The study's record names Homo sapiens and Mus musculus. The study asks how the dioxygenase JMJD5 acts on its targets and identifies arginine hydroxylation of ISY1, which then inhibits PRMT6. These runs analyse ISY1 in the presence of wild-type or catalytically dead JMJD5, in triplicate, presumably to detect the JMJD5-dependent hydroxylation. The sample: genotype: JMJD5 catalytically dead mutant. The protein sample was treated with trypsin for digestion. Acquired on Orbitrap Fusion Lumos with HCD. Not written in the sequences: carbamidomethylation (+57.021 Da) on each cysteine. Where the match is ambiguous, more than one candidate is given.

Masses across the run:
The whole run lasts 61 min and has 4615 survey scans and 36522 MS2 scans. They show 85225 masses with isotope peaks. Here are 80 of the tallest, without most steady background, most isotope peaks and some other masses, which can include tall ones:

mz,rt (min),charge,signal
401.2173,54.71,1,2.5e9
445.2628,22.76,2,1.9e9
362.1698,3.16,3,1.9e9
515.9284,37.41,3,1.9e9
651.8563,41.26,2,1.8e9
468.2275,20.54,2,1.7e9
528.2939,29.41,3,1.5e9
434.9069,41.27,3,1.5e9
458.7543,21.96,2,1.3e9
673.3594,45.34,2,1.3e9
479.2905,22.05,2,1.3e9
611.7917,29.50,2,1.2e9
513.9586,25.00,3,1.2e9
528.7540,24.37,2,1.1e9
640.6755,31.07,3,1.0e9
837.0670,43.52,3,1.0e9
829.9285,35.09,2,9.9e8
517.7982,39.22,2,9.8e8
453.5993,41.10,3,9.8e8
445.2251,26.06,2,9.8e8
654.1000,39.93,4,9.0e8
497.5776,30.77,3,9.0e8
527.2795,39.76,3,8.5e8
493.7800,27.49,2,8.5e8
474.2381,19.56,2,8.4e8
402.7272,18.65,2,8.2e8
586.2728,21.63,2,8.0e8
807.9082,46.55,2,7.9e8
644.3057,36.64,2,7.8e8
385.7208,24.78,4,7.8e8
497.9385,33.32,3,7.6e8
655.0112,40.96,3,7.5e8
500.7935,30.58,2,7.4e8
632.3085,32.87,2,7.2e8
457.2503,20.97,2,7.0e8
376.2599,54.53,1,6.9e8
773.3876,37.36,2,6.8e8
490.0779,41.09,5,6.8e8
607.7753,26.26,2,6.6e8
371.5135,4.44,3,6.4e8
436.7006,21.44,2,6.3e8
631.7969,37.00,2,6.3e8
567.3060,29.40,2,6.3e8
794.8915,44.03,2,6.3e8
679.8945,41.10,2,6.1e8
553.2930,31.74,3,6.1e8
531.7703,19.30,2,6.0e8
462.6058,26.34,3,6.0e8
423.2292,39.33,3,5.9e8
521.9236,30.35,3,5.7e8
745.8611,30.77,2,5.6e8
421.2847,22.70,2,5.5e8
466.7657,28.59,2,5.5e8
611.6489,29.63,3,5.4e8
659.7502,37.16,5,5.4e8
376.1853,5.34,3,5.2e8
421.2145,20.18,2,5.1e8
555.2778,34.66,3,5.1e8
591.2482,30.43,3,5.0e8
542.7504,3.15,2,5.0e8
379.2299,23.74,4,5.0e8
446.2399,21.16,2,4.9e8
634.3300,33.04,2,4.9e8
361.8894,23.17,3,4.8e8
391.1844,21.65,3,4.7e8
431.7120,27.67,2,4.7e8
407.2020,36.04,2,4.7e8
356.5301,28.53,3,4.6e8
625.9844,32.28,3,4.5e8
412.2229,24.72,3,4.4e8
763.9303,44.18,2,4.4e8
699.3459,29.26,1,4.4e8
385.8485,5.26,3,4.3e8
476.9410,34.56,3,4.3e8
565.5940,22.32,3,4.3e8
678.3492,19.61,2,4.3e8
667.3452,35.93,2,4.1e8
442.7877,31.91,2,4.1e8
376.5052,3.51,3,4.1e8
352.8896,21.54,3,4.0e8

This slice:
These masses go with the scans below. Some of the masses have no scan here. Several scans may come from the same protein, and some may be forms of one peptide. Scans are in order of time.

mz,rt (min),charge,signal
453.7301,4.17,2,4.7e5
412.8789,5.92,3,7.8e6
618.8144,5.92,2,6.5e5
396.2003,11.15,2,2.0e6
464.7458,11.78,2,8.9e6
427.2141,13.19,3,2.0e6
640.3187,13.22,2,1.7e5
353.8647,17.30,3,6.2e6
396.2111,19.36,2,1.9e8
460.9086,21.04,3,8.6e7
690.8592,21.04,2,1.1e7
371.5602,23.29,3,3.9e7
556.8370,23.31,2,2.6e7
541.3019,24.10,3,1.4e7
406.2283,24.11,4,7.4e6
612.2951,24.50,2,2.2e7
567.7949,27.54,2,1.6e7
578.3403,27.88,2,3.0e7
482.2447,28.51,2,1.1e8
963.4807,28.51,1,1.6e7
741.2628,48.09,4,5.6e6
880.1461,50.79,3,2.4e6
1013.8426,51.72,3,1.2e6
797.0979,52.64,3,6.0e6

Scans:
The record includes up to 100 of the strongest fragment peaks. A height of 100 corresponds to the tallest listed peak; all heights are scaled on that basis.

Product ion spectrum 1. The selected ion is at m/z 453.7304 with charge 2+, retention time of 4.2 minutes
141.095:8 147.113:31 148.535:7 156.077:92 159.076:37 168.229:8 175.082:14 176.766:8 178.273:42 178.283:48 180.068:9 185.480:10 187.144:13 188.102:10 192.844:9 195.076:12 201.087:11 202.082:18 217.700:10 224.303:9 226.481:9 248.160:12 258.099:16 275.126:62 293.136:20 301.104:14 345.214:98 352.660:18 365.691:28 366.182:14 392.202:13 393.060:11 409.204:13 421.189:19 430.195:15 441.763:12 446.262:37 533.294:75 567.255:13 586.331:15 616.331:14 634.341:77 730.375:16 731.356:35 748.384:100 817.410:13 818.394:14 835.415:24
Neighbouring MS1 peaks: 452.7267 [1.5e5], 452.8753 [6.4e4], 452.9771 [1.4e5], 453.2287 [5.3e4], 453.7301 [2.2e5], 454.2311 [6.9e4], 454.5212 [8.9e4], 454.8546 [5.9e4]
Matched peaks:
  147.113 y1 +K
  248.160 y2 +T
  345.214 y3 +P
  446.262 y4 +T
  533.294 y5 +S
  634.341 y6 +T
  748.384 y7 +N
  835.415 y8 +S
  159.076 b2 +AS
  616.331 y6-H2O
  730.375 y7-H2O
  731.356 y7-NH3
  365.691 y7-H2O²⁺
  366.182 y7-NH3²⁺
  817.410 y8-H2O
  818.394 y8-NH3
  409.204 y8-H2O²⁺
  202.082 SN internal
Peptide matches:
- ASNTSTPTK (firm)

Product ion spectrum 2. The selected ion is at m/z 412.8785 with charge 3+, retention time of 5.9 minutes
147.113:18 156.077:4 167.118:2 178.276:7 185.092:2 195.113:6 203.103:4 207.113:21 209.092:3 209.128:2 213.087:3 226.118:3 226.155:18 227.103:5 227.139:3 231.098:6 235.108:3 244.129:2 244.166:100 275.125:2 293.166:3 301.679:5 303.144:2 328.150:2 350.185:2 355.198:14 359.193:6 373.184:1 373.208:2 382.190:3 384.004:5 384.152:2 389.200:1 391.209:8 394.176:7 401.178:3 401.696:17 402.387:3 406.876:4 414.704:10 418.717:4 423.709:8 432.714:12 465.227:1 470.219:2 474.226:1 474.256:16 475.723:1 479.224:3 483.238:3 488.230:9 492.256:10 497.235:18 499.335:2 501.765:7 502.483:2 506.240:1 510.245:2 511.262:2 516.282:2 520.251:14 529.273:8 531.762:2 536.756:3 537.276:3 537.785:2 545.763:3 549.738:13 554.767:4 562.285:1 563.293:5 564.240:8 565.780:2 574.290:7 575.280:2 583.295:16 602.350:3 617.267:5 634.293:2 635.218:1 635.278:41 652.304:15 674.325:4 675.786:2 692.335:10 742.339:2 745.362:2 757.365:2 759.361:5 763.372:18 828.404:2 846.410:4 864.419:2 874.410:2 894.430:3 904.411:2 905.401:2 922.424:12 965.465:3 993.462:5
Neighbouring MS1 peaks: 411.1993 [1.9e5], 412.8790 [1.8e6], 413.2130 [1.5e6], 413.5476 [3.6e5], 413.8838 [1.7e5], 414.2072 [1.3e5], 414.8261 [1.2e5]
Matched peaks:
  147.113 y1 +K
  244.166 y2 +P
  373.208 y3 +E
  474.256 y4 +T
  602.350 y5 +K
  301.679 y5²⁺
  359.193 y6²⁺ +D
  501.765 y8²⁺ +RE
  583.295 y9²⁺ +Y
  389.200 y9³⁺
  235.108 b2 +AY
  391.209 b3 +R
  520.251 b4 +E
  635.278 b5 +D
  763.372 b6 +K
  382.190 b6²⁺
  864.419 b7 +T
  432.714 b7²⁺
  993.462 b8 +E
  497.235 b8²⁺
  545.763 b9²⁺ +P
  226.155 y2-H2O
  227.139 y2-NH3
  355.198 y3-H2O
  293.166 y5-NH3²⁺
  350.185 y6-H2O²⁺
  828.404 y7-H2O
  414.704 y7-H2O²⁺
  574.290 y9-H2O²⁺
  617.267 b5-H2O
  745.362 b6-H2O
  373.184 b6-H2O²⁺
  488.230 b8-H2O²⁺
  536.756 b9-H2O²⁺
  207.113 a2
  492.256 a4
  965.465 a8
  406.876 p-H2O³⁺
  203.103 TE-CO internal
  209.092 EP-H2O internal
  213.087 TE-H2O internal
  227.103 EP internal
  231.098 TE internal
  244.129 DK internal
  328.150 TEP internal
  401.178 RED internal
  529.273 REDK internal
  564.240 YRED internal
Peptide matches:
- AYREDKTEPK (firm)

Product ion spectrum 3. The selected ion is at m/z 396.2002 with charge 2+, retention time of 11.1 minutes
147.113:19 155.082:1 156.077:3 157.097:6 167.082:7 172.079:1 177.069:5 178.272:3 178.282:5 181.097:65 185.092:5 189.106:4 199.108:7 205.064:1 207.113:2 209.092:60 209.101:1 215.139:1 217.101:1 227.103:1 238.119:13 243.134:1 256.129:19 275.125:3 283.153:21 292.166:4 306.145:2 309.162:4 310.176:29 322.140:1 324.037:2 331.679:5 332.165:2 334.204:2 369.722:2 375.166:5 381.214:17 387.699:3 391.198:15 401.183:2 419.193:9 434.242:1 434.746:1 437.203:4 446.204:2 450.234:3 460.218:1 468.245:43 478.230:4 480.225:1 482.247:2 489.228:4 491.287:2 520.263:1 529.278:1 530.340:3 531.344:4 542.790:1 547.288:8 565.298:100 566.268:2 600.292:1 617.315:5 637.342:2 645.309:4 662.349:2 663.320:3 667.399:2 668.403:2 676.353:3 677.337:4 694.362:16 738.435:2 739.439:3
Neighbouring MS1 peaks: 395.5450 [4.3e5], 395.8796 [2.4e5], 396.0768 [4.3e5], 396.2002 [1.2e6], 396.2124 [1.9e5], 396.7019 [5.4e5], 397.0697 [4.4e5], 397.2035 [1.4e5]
Matched peaks:
  147.113 y1 +K
  310.176 y2 +Y
  381.214 y3 +A
  468.245 y4 +S
  565.298 y5 +P
  283.153 y5²⁺
  662.349 y6 +P
  331.679 y6²⁺
  227.103 b2 +EP
  292.166 y2-H2O
  450.234 y4-H2O
  547.288 y5-H2O
  209.092 b2-H2O
  306.145 b3-H2O
  199.108 a2
  157.097 PS-CO internal
  167.082 PS-H2O internal
  185.092 PS internal
  238.119 PSA-H2O internal
  256.129 PSA internal
  322.140 SAY internal
  419.193 PSAY internal
Peptide matches:
- EPPSAYK (firm)

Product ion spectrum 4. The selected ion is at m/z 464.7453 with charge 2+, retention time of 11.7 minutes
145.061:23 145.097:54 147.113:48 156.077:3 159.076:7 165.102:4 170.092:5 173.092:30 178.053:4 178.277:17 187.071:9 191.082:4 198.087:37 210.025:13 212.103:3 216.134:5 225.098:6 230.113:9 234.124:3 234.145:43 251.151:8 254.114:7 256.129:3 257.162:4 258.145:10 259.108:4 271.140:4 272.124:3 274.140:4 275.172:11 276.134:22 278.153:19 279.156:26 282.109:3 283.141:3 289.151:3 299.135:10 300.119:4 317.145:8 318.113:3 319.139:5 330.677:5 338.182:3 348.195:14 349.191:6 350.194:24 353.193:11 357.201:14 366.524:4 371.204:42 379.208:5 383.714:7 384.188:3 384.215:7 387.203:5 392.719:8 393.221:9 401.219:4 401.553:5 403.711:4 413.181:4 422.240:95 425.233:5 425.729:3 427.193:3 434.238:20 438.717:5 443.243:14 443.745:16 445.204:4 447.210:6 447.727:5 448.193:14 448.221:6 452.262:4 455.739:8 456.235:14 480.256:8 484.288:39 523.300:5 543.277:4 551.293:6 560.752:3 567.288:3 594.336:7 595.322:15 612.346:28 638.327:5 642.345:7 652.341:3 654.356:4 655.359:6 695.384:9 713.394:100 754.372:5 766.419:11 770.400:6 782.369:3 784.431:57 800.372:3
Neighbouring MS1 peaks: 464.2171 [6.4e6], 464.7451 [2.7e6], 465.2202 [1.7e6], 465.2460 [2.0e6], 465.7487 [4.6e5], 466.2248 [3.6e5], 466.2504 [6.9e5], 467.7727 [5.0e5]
Matched peaks:
  147.113 y1 +K
  234.145 y2 +S
  371.204 y3 +H
  484.288 y4 +L
  612.346 y5 +Q
  713.394 y6 +T
  357.201 y6²⁺
  784.431 y7 +A
  392.719 y7²⁺
  145.061 b1 +(carb)-T
  317.145 b3 +AT
  445.204 b4 +Q
  216.134 y2-H2O
  353.193 y3-H2O
  594.336 y5-H2O
  595.322 y5-NH3
  695.384 y6-H2O
  348.195 y6-H2O²⁺
  766.419 y7-H2O
  383.714 y7-H2O²⁺
  198.087 b2-H2O
  299.135 b3-H2O
  427.193 b4-H2O
  289.151 a3
  455.739 p-H2O²⁺
  456.235 p-NH3²⁺
  145.097 AT-CO internal
  173.092 AT internal
  212.103 TQ-H2O internal
  225.098 HS internal
  230.113 TQ internal
  251.151 LH internal
  338.182 LHS internal
  379.208 QLH internal
  480.256 TQLH internal
Peptide matches:
- (carb)-TATQLHSK (good)

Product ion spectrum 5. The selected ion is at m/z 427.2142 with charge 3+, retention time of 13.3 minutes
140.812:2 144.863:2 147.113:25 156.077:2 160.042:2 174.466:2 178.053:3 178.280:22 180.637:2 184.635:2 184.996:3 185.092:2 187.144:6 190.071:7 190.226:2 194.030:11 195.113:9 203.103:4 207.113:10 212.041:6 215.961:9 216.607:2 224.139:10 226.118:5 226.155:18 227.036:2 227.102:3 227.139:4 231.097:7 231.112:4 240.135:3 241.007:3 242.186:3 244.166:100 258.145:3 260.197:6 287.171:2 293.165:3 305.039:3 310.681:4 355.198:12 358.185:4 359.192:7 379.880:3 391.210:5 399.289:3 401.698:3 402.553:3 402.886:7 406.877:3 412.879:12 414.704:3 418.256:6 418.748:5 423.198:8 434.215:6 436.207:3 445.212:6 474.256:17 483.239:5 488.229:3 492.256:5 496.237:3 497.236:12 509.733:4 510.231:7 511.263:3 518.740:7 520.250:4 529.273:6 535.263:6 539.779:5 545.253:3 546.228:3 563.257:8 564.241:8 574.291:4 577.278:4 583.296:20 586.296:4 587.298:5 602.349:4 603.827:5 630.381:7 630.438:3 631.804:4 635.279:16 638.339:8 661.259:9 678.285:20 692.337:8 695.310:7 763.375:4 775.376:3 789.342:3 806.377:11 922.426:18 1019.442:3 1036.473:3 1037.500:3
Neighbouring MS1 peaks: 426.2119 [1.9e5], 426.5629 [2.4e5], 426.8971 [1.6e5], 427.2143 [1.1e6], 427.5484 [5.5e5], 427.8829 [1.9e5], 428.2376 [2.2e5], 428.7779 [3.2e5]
Relative to scan 2, the neutral mass is about 43.01 Da heavier. Shared peaks include scan 2's y1, y2, y4, y5, y6²⁺ and y9²⁺. Shifted by that mass: that scan's b3 to 434.215, b4 to 563.257, b5 to 678.285, b6 to 806.377, b8 to 1036.473.
Matched peaks:
  147.113 y1 +K
  244.166 y2 +P
  474.256 y4 +TE
  602.349 y5 +K
  359.192 y6²⁺ +D
  583.296 y9²⁺ +YRE
  434.215 b3 +(carb)-AYR
  563.257 b4 +E
  678.285 b5 +D
  806.377 b6 +K
  1036.473 b8 +TE
  518.740 b8²⁺
  226.155 y2-H2O
  227.139 y2-NH3
  355.198 y3-H2O
  293.165 y5-NH3²⁺
  414.704 y7-H2O²⁺
  574.291 y9-H2O²⁺
  546.228 b4-NH3
  661.259 b5-NH3
  445.212 b7-H2O²⁺
  1019.442 b8-NH3
  509.733 b8-H2O²⁺
  535.263 a4
  203.103 TE-CO internal
  227.102 EP internal
  231.097 TE internal
  529.273 REDK internal
  564.241 YRED internal
Peptide matches:
- (carb)-AYREDKTEPK (good)

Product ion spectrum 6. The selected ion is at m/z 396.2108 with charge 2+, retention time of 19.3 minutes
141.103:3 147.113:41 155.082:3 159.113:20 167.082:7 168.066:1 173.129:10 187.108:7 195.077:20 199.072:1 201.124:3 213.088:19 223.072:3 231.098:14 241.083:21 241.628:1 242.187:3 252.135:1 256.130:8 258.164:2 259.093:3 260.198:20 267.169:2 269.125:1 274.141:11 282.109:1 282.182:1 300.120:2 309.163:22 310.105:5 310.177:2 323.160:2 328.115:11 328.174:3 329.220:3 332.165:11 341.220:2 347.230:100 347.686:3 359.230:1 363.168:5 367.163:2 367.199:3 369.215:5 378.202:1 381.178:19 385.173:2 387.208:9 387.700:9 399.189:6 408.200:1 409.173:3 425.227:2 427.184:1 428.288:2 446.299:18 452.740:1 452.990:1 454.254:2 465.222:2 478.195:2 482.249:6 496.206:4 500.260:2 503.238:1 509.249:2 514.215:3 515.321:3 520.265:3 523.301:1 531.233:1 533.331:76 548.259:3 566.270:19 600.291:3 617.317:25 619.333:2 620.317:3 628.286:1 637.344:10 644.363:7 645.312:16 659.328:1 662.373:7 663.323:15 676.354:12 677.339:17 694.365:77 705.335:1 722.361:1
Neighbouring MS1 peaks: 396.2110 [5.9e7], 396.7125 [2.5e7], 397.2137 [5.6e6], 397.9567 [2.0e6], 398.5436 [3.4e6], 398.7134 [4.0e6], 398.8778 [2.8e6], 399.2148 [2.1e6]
Matched peaks:
  147.113 y1 +K
  260.198 y2 +L
  347.230 y3 +S
  446.299 y4 +V
  533.331 y5 +S
  267.169 y5²⁺
  662.373 y6 +E
  259.093 b2 +EE
  645.312 b6
  242.187 y2-H2O
  329.220 y3-H2O
  428.288 y4-H2O
  515.321 y5-H2O
  258.164 y5-H2O²⁺
  644.363 y6-H2O
  241.083 b2-H2O
  328.115 b3-H2O
  427.184 b4-H2O
  514.215 b5-H2O
  231.098 a2
  617.317 a6
  387.208 p-H2O²⁺
  387.700 p-NH3²⁺
  159.113 SV-CO internal
  173.129 SL-CO internal
  187.108 SV internal
  201.124 SL internal
  256.130 SVS-H2O internal
  274.141 SVS internal
Peptide matches:
- EESVSLK (firm)

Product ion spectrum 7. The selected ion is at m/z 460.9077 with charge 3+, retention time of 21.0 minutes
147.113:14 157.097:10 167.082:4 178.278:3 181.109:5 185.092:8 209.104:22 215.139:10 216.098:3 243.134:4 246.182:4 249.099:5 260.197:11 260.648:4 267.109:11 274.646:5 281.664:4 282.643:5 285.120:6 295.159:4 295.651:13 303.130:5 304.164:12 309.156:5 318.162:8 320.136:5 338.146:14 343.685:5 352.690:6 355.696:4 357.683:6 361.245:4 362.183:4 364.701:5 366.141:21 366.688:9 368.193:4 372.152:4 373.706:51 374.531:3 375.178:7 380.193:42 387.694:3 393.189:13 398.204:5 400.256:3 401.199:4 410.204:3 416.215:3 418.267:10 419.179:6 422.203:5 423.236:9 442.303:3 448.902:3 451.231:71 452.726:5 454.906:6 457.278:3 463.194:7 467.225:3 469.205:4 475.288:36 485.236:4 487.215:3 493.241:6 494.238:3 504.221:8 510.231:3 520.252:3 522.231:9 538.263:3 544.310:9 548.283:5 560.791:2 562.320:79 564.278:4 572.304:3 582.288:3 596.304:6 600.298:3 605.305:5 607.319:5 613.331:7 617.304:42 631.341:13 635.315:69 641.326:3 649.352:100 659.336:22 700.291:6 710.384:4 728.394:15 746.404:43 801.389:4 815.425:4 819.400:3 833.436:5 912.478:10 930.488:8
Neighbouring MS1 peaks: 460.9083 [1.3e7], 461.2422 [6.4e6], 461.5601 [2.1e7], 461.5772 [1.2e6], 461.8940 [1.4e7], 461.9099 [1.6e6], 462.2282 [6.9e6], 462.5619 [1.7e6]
Matched peaks:
  147.113 y1 +K
  260.197 y2 +L
  361.245 y3 +T
  418.267 y4 +G
  475.288 y5 +G
  562.320 y6 +S
  281.664 y6²⁺
  649.352 y7 +S
  746.404 y8 +P
  373.706 y8²⁺
  833.436 y9 +S
  930.488 y10 +P
  243.134 b2 +IE
  380.193 b3 +H
  451.231 b4 +A
  548.283 b5 +P
  274.646 b5²⁺
  635.315 b6 +S
  318.162 b6²⁺
  366.688 b7²⁺ +P
  819.400 b8 +S
  410.204 b8²⁺
  400.256 y4-H2O
  457.278 y5-H2O
  544.310 y6-H2O
  631.341 y7-H2O
  728.394 y8-H2O
  364.701 y8-H2O²⁺
  815.425 y9-H2O
  912.478 y10-H2O
  560.791 y12-H2O²⁺
  362.183 b3-H2O
  617.304 b6-H2O
  309.156 b6-H2O²⁺
  357.683 b7-H2O²⁺
  801.389 b8-H2O
  401.199 b8-H2O²⁺
  215.139 a2
  423.236 a4
  607.319 a6
  454.906 p-H2O³⁺
  157.097 PS-CO internal
  167.082 PS-H2O internal
  181.109 HA-CO internal
  185.092 PS internal
  209.104 HA internal
  216.098 GGT internal
  249.099 EH-H2O internal
  267.109 EH internal
  303.130 SGGT internal
  320.136 EHA-H2O internal
  338.146 EHA internal
  393.189 HAPS internal
  487.215 PSSGGT internal
Peptide matches:
- IEHAPSPSSGGTLK (firm)

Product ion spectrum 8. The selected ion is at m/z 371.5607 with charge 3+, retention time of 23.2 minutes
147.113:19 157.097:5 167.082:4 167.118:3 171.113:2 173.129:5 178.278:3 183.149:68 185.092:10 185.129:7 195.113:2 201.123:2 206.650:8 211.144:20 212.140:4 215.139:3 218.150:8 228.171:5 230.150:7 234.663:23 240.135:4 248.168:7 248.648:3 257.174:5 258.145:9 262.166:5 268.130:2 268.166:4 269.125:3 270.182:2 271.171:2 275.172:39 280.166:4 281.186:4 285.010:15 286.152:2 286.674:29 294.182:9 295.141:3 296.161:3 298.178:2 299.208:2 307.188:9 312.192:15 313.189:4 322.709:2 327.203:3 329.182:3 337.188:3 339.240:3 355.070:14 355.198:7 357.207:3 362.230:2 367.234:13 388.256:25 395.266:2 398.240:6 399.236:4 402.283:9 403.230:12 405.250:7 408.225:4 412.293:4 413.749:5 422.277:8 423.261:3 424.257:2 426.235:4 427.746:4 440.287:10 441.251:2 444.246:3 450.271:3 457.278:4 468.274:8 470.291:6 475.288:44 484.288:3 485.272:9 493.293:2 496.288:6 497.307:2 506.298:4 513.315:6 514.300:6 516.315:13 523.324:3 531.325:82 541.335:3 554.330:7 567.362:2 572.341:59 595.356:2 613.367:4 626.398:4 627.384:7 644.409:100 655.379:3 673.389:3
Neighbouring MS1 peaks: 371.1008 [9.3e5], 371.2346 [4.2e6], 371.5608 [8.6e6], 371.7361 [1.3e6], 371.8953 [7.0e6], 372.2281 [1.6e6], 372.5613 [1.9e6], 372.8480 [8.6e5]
Matched peaks:
  147.113 y1 +K
  218.150 y2 +A
  275.172 y3 +G
  388.256 y4 +I
  475.288 y5 +S
  572.341 y6 +P
  286.674 y6²⁺
  673.389 y7 +T
  230.150 b2 +TK
  327.203 b3 +P
  440.287 b4 +L
  541.335 b5 +T
  271.171 b5²⁺
  201.123 y2-NH3
  258.145 y3-NH3
  457.278 y5-H2O
  554.330 y6-H2O
  655.379 y7-H2O
  497.307 y10-H2O²⁺
  212.140 b2-H2O
  422.277 b4-H2O
  423.261 b4-NH3
  523.324 b5-H2O
  262.166 b5-H2O²⁺
  299.208 a3
  412.293 a4
  280.166 PSI-H2O internal
  294.182 PLT-H2O internal
  298.178 PSI internal
  312.192 PLT internal
  329.182 SIGA internal
  339.240 KPL internal
  355.198 PSIG internal
  426.235 PSIGA internal
Peptide matches:
- TKPLTPSIGAK (firm)

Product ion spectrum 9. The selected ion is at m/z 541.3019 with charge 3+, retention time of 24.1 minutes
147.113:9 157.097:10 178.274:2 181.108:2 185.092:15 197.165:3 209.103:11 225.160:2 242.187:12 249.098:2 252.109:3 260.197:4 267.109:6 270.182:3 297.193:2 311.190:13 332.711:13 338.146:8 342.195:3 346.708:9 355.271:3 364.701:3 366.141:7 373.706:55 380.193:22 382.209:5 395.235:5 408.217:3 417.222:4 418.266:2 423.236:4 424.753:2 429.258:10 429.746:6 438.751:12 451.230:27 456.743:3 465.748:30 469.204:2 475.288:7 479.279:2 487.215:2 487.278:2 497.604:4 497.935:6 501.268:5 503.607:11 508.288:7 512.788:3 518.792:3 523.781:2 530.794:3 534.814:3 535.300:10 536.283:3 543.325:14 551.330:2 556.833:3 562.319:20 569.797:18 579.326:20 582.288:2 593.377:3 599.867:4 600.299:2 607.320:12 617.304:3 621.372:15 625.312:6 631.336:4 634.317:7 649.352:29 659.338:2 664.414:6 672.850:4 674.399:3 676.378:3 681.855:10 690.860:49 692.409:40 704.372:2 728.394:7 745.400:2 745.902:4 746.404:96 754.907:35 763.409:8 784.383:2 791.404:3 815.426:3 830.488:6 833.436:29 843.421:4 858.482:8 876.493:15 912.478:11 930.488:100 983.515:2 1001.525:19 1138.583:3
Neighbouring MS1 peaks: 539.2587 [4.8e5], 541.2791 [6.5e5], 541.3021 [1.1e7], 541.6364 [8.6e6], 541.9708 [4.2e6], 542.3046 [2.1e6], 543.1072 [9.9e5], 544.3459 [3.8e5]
Against scan 7, this peptide measures about 241.18 Da heavier. The peaks in common include scan 7's y4, y5, y6, y7, y8, y8²⁺, y9 and y10. Moved by the same mass, divided by the ion's charge: that scan's b3 to 621.372 (b5 here), b4 to 692.409 (b6 here), b5²⁺ to 395.235 (b7²⁺ here), b6 to 876.493 (b8 here), b6²⁺ to 438.751 (b8²⁺ here).
Matched peaks:
  147.113 y1 +K
  260.197 y2 +L
  418.266 y4 +GT
  475.288 y5 +G
  562.319 y6 +S
  649.352 y7 +S
  746.404 y8 +P
  373.706 y8²⁺
  833.436 y9 +S
  417.222 y9²⁺
  930.488 y10 +P
  465.748 y10²⁺
  1001.525 y11 +A
  501.268 y11²⁺
  1138.583 y12 +H
  569.797 y12²⁺
  634.317 y13²⁺ +E
  690.860 y14²⁺ +I
  754.907 y15²⁺ +K
  503.607 y15³⁺
  242.187 b2 +IK
  355.271 b3 +I
  621.372 b5 +EH
  311.190 b5²⁺
  692.409 b6 +A
  346.708 b6²⁺
  395.235 b7²⁺ +P
  876.493 b8 +S
  438.751 b8²⁺
  487.278 b9²⁺ +P
  530.794 b10²⁺ +S
  631.336 b13²⁺ +SGG
  681.855 b14²⁺ +T
  728.394 y8-H2O
  364.701 y8-H2O²⁺
  815.426 y9-H2O
  408.217 y9-H2O²⁺
  912.478 y10-H2O
  456.743 y10-H2O²⁺
  983.515 y11-H2O
  625.312 y13-H2O²⁺
  745.902 y15-H2O²⁺
  225.160 b2-NH3
  674.399 b6-H2O
  858.482 b8-H2O
  429.746 b8-H2O²⁺
  672.850 b14-H2O²⁺
  593.377 a5
  664.414 a6
  535.300 p-H2O³⁺
  157.097 PS-CO internal
  181.108 HA-CO internal
  185.092 PS internal
  209.103 HA internal
  249.098 EH-H2O internal
  267.109 EH internal
  338.146 EHA internal
  380.193 IEH internal
  451.230 IEHA internal
  487.215 PSSGGT internal
  508.288 KIEH internal
Peptide matches:
- IKIEHAPSPSSGGTLK (firm)

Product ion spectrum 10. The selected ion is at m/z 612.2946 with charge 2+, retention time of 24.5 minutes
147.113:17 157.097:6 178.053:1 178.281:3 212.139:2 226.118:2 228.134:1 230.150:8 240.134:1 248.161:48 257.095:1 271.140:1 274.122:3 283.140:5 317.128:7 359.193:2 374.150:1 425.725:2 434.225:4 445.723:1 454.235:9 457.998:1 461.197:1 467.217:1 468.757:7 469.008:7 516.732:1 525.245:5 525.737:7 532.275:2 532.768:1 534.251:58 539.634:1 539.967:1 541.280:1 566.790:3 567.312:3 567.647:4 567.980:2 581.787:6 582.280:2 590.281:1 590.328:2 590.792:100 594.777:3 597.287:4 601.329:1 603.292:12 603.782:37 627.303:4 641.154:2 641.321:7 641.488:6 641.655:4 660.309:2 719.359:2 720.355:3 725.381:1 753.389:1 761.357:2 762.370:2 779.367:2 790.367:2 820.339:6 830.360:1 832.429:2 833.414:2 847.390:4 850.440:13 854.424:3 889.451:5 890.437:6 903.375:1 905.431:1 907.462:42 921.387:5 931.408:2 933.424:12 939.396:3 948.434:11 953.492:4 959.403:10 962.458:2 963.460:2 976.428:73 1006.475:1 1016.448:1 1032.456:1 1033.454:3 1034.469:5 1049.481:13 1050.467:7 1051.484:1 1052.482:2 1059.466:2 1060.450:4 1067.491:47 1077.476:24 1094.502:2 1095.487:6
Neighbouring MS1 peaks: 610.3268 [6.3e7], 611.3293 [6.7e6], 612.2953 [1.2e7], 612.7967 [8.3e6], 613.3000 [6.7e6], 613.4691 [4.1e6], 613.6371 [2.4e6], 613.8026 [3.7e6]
Matched peaks:
  147.113 y1 +K
  248.161 y2 +T
  434.225 y4 +GE
  597.287 y5 +Y
  753.389 y6 +R
  850.440 y7 +P
  425.725 y7²⁺
  907.462 y8 +G
  454.235 y8²⁺
  1067.491 y9 +C
  534.251 y9²⁺
  157.097 b1 +(carb)-I
  317.128 b2 +C
  374.150 b3 +G
  627.303 b5 +PR
  790.367 b6 +Y
  847.390 b7 +G
  976.428 b8 +E
  1077.476 b9 +T
  230.150 y2-H2O
  359.193 y3-H2O
  832.429 y7-H2O
  833.414 y7-NH3
  889.451 y8-H2O
  890.437 y8-NH3
  445.723 y8-NH3²⁺
  1049.481 y9-H2O
  1050.467 y9-NH3
  525.245 y9-H2O²⁺
  525.737 y9-NH3²⁺
  830.360 b7-NH3
  959.403 b8-NH3
  1059.466 b9-H2O
  1060.450 b9-NH3
  762.370 a6
  948.434 a8
  603.292 p-H2O²⁺
  603.782 p-NH3²⁺
Peptide matches:
- (carb)-ICGPRYGETK (good)

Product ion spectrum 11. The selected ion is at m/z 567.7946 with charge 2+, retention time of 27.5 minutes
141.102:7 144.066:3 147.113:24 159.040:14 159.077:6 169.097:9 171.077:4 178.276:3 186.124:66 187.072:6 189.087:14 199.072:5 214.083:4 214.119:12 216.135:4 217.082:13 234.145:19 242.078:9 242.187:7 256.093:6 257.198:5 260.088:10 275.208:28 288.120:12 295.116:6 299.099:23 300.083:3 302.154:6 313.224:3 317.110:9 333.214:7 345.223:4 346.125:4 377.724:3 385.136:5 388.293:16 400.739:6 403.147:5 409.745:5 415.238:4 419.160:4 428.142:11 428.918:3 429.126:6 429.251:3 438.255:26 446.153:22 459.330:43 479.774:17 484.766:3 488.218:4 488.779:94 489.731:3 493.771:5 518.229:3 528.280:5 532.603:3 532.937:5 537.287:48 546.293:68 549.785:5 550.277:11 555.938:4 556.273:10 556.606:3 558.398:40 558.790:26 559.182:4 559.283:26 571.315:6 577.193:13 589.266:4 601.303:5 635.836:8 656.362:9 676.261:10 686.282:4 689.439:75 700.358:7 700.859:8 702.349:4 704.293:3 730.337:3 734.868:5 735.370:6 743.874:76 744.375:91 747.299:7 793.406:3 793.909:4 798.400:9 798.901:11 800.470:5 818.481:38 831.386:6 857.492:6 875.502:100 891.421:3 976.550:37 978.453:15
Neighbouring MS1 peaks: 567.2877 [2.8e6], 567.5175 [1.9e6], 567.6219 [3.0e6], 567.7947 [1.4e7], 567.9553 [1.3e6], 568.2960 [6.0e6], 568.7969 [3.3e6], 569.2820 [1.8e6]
Matched peaks:
  147.113 y1 +K
  275.208 y2 +K
  388.293 y3 +L
  459.330 y4 +A
  558.398 y5 +V
  689.439 y6 +M
  345.223 y6²⁺
  818.481 y7 +E
  409.745 y7²⁺
  875.502 y8 +G
  438.255 y8²⁺
  976.550 y9 +T
  488.779 y9²⁺
  159.040 b1 +(carb)-D
  260.088 b2 +T
  317.110 b3 +G
  446.153 b4 +E
  577.193 b5 +M
  676.261 b6 +V
  747.299 b7 +A
  257.198 y2-H2O
  800.470 y7-H2O
  400.739 y7-H2O²⁺
  857.492 y8-H2O
  429.251 y8-H2O²⁺
  479.774 y9-H2O²⁺
  242.078 b2-H2O
  299.099 b3-H2O
  428.142 b4-H2O
  559.182 b5-H2O
  558.790 p-H2O²⁺
  559.283 p-NH3²⁺
  159.077 TG internal
  187.072 GE internal
  242.187 LK internal
  288.120 TGE internal
  302.154 MVA internal
  313.224 ALK internal
  415.238 MVAL internal
  419.160 TGEM internal
Peptide matches:
- (carb)-DTGEMVALKK (good)

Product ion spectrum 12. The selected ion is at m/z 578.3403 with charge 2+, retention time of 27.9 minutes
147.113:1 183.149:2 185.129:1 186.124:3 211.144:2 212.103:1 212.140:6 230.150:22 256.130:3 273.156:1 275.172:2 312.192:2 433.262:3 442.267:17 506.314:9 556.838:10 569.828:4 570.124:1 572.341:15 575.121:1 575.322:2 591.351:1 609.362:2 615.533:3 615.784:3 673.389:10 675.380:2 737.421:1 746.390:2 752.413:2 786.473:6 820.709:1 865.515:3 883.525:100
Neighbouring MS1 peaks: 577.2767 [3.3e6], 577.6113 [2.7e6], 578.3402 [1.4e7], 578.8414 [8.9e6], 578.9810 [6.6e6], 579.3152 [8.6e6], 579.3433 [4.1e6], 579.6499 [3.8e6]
Compared with scan 8, the neutral mass is about 43.01 Da heavier. Recurring here: that scan's y1, y3, y6 and y7. Moved by the same mass: scan 8's b2 to 273.156.
Matched peaks:
  147.113 y1 +K
  275.172 y3 +GA
  572.341 y6 +PSI
  673.389 y7 +T
  786.473 y8 +L
  883.525 y9 +P
  442.267 y9²⁺
  506.314 y10²⁺ +K
  273.156 b2 +(carb)-TK
  865.515 y9-H2O
  433.262 y9-H2O²⁺
  256.130 b2-NH3
  569.828 p-NH3²⁺
  183.149 PL-CO internal
  211.144 PL internal
  312.192 PLT internal
  609.362 PLTPSI internal
Peptide matches:
- (carb)-TKPLTPSIGAK (good)

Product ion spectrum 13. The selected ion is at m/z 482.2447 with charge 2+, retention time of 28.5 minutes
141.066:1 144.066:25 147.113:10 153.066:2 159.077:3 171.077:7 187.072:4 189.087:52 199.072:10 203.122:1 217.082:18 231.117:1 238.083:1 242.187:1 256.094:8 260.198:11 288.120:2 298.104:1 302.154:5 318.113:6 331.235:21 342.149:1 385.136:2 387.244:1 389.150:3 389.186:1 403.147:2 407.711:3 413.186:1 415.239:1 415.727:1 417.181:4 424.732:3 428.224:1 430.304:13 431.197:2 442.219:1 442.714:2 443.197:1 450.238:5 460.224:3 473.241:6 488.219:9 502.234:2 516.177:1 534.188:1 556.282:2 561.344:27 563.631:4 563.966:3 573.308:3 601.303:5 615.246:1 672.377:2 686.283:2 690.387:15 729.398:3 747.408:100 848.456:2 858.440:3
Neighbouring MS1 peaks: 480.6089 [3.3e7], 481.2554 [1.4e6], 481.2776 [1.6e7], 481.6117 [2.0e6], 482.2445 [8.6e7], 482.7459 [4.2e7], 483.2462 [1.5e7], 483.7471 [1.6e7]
Matched peaks:
  147.113 y1 +K
  260.198 y2 +L
  331.235 y3 +A
  430.304 y4 +V
  561.344 y5 +M
  690.387 y6 +E
  747.408 y7 +G
  848.456 y8 +T
  424.732 y8²⁺
  217.082 b2 +DT
  403.147 b4 +GE
  534.188 b5 +M
  242.187 y2-H2O
  672.377 y6-H2O
  729.398 y7-H2O
  415.727 y8-H2O²⁺
  199.072 b2-H2O
  256.094 b3-H2O
  385.136 b4-H2O
  516.177 b5-H2O
  615.246 b6-H2O
  686.283 b7-H2O
  189.087 a2
  473.241 p-H2O²⁺
  141.066 TG-H2O internal
  159.077 TG internal
  187.072 GE internal
  203.122 MV-CO internal
  231.117 MV internal
  288.120 TGE internal
  302.154 MVA internal
  318.113 GEM internal
  415.239 MVAL internal
  417.181 GEMV internal
  431.197 EMVA internal
Peptide matches:
- DTGEMVALK (firm)

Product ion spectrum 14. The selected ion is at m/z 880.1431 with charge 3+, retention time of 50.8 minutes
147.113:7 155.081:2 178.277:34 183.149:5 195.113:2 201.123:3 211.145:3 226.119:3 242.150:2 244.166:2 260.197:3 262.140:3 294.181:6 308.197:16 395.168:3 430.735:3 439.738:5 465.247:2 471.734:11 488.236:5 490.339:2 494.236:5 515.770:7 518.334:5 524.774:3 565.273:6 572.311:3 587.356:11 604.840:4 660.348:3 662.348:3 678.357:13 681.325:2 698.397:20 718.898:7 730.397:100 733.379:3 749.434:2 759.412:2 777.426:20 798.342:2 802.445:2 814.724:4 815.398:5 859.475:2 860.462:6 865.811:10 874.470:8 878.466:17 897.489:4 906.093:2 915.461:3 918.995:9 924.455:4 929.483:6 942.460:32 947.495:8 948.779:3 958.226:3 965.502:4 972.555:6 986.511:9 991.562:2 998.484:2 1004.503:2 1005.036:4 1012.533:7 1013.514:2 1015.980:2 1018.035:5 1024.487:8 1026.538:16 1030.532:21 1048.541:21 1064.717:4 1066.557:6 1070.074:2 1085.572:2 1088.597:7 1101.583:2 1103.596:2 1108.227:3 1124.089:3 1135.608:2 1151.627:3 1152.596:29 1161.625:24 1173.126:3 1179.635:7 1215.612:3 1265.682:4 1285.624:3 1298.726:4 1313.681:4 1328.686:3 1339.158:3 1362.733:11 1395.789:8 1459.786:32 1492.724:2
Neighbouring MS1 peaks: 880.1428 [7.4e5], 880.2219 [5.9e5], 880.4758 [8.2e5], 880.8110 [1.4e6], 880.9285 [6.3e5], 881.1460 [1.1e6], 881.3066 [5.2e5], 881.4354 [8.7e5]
Matched peaks:
  147.113 y1 +K
  262.140 y2 +D
  488.236 y4 +PE
  942.460 y8
  471.734 y8²⁺
  1152.596 y10 +PL
  1265.682 y11 +L
  1362.733 y12 +P
  1459.786 y13 +P
  730.397 y13²⁺
  395.168 b3 +EQH
  494.236 b4 +V
  565.273 b5 +A
  678.357 b6 +L
  777.426 b7 +V
  878.466 b8 +T
  439.738 b8²⁺
  965.502 b9 +S
  1066.557 b10 +T
  1179.635 b11 +L
  924.455 y8-H2O
  1088.597 y10-CH4SO
  1395.789 y13-CH4SO
  698.397 y13-CH4SO²⁺
  660.348 b6-H2O
  759.412 b7-H2O
  860.462 b8-H2O
  430.735 b8-H2O²⁺
  947.495 b9-H2O
  1048.541 b10-H2O
  524.774 b10-H2O²⁺
  1161.625 b11-H2O
  749.434 a7
  874.470 p-NH3³⁺
  183.149 LP-CO internal
  195.113 PP internal
  201.123 VT internal
  211.145 LP internal
  308.197 LPP internal
  518.334 PPLPL internal
  681.325 PPM(ox)LPE internal
Peptide matches:
- EQHVALVTSTLPPLPLPPM(ox)LPEDK (firm)

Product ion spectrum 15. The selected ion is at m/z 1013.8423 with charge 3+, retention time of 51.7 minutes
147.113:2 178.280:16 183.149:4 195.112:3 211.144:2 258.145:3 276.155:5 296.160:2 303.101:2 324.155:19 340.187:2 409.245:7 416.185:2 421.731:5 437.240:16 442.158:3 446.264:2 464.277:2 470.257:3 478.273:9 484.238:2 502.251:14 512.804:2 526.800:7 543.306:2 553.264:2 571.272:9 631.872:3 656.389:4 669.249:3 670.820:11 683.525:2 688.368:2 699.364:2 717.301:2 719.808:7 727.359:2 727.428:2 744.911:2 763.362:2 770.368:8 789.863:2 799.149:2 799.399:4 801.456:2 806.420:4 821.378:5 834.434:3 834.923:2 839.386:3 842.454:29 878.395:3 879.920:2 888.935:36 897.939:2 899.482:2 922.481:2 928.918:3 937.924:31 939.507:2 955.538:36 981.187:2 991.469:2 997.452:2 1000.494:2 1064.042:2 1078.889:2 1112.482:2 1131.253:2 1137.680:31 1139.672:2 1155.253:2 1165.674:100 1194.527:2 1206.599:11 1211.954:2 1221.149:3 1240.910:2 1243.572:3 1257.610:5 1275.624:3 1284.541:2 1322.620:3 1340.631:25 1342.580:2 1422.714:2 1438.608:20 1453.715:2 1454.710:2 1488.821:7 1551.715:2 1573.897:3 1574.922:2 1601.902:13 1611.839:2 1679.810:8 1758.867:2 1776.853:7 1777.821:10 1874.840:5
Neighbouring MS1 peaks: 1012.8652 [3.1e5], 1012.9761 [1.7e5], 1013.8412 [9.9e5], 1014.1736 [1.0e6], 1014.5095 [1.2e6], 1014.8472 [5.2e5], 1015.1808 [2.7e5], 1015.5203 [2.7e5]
Matched peaks:
  147.113 y1 +K
  276.155 y2 +E
  502.251 y4 +PE
  669.249 y5 +S(ph)
  997.452 y8 +LSK
  1112.482 y9 +D
  1284.541 y11 +GD
  1438.608 y13 +PG
  719.808 y13²⁺
  1874.840 y17
  937.924 y17²⁺
  543.306 b4
  656.389 b5 +L
  727.428 b6 +A
  842.454 b7 +D
  421.731 b7²⁺
  955.538 b8 +L
  478.273 b8²⁺
  526.800 b9²⁺ +P
  1165.674 b10 +L
  631.872 b11²⁺ +P
  1488.821 b13 +PE
  744.911 b13²⁺
  1601.902 b14 +L
  801.456 b14²⁺
  258.145 y2-H2O
  484.238 y4-H2O
  571.272 y5-H3PO4
  699.364 y6-H3PO4
  899.482 y8-H3PO4
  1243.572 y12-H3PO4
  1340.631 y13-H3PO4
  670.820 y13-H3PO4²⁺
  1453.715 y14-H3PO4
  727.359 y14-H3PO4²⁺
  1679.810 y16-H3PO4
  1776.853 y17-H3PO4
  888.935 y17-H3PO4²⁺
  928.918 y17-H2O²⁺
  1454.710 y26-H2O²⁺
  1137.680 a10
  981.187 p-H3PO4³⁺
  183.149 LP-CO internal
  195.112 PP internal
  211.144 LP internal
  324.155 PPE internal
  340.187 PEL internal
  437.240 LPPE internal
  442.158 PGGDD internal
Peptide matches:
- LRCLLADLPLPPELPGGDDLSKS(ph)PEEK (firm)

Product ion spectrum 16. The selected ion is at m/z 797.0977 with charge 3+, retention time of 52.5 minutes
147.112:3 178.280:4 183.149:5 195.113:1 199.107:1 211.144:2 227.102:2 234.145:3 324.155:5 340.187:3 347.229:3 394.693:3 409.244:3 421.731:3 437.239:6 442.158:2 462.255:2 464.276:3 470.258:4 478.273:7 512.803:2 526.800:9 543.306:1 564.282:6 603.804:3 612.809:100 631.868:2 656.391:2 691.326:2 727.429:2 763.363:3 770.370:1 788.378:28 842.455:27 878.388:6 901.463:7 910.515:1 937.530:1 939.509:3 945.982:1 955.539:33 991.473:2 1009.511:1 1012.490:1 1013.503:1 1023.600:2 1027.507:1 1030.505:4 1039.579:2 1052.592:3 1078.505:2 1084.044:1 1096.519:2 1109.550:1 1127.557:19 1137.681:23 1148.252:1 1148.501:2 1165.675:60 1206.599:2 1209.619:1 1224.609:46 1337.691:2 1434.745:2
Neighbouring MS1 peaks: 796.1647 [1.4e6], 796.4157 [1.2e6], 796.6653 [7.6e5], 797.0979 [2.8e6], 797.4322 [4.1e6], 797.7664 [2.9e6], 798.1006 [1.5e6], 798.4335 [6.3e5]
Against scan 15, this peptide measures about 650.23 Da lighter. The peaks in common include that scan's b7, b7²⁺, b8, b8²⁺, b9²⁺, b10, b11²⁺ and y1. Shifted by that mass, divided by the ion's charge: that scan's y9 to 462.255 (y4 here), y13 to 788.378 (y8 here), y13²⁺ to 394.693 (y8²⁺ here), y17 to 1224.609 (y12 here), y17²⁺ to 612.809 (y12²⁺ here).
Matched peaks:
  147.112 y1 +K
  234.145 y2 +S
  347.229 y3 +L
  462.255 y4 +D
  691.326 y7 +GGD
  788.378 y8 +P
  394.693 y8²⁺
  901.463 y9 +L
  1030.505 y10 +E
  1127.557 y11 +P
  564.282 y11²⁺
  1224.609 y12 +P
  612.809 y12²⁺
  1337.691 y13 +L
  1434.745 y14 +P
  543.306 b4
  656.391 b5 +L
  727.429 b6 +A
  842.455 b7 +D
  421.731 b7²⁺
  955.539 b8 +L
  478.273 b8²⁺
  1052.592 b9 +P
  526.800 b9²⁺
  1165.675 b10 +L
  631.868 b11²⁺ +P
  770.370 y8-H2O
  1012.490 y10-H2O
  1109.550 y11-H2O
  1206.599 y12-H2O
  603.804 y12-H2O²⁺
  937.530 b8-H2O
  1137.681 a10
  183.149 LP-CO internal
  195.113 PP internal
  199.107 PE-CO internal
  211.144 LP internal
  227.102 PE internal
  324.155 PPE internal
  340.187 PEL internal
  437.239 LPPE internal
  442.158 PGGDD internal
Peptide matches:
- LRCLLADLPLPPELPGGDDLSK (firm)

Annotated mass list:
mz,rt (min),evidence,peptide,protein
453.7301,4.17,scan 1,ASNTSTPTK,CDK13
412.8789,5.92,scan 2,AYREDKTEPK,CDK13
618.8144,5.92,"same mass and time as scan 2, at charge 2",AYREDKTEPK,CDK13
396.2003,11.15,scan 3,EPPSAYK,CDK13
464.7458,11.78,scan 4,(carb)-TATQLHSK,CDK13
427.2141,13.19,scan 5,(carb)-AYREDKTEPK,CDK13
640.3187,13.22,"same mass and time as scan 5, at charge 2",(carb)-AYREDKTEPK,CDK13
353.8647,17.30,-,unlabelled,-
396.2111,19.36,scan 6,EESVSLK,CDK13
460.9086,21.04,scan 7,IEHAPSPSSGGTLK,CDK13
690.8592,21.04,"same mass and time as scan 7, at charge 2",IEHAPSPSSGGTLK,CDK13
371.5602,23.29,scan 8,TKPLTPSIGAK,CDK13
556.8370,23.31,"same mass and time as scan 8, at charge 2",TKPLTPSIGAK,CDK13
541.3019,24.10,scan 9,IKIEHAPSPSSGGTLK,CDK13
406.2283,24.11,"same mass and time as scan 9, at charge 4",IKIEHAPSPSSGGTLK,CDK13
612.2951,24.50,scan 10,(carb)-ICGPRYGETK,CDK13
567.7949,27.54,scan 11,(carb)-DTGEMVALKK,CDK13
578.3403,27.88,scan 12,(carb)-TKPLTPSIGAK,CDK13
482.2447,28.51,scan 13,DTGEMVALK,CDK13
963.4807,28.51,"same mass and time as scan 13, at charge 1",DTGEMVALK,CDK13
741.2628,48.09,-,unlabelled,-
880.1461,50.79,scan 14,EQHVALVTSTLPPLPLPPM(ox)LPEDK,CDK13
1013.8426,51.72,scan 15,LRCLLADLPLPPELPGGDDLSKS(ph)PEEK,CDK13
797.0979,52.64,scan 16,LRCLLADLPLPPELPGGDDLSK,CDK13

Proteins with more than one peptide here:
- Scans 1, 2, 3, 4, 5, 6, 7, 8, 9, 10, 11, 12, 13, 14, 15 and 16: 14 peptides of Cyclin-dependent kinase 13 (CDK13, Q14004). These scans cover residues 288-294, 299-308, 489-497, 518-533, 575-581, 584-594, 597-620, 642-668, 670-677, 682-691 and 726-735 of its 1512 residues.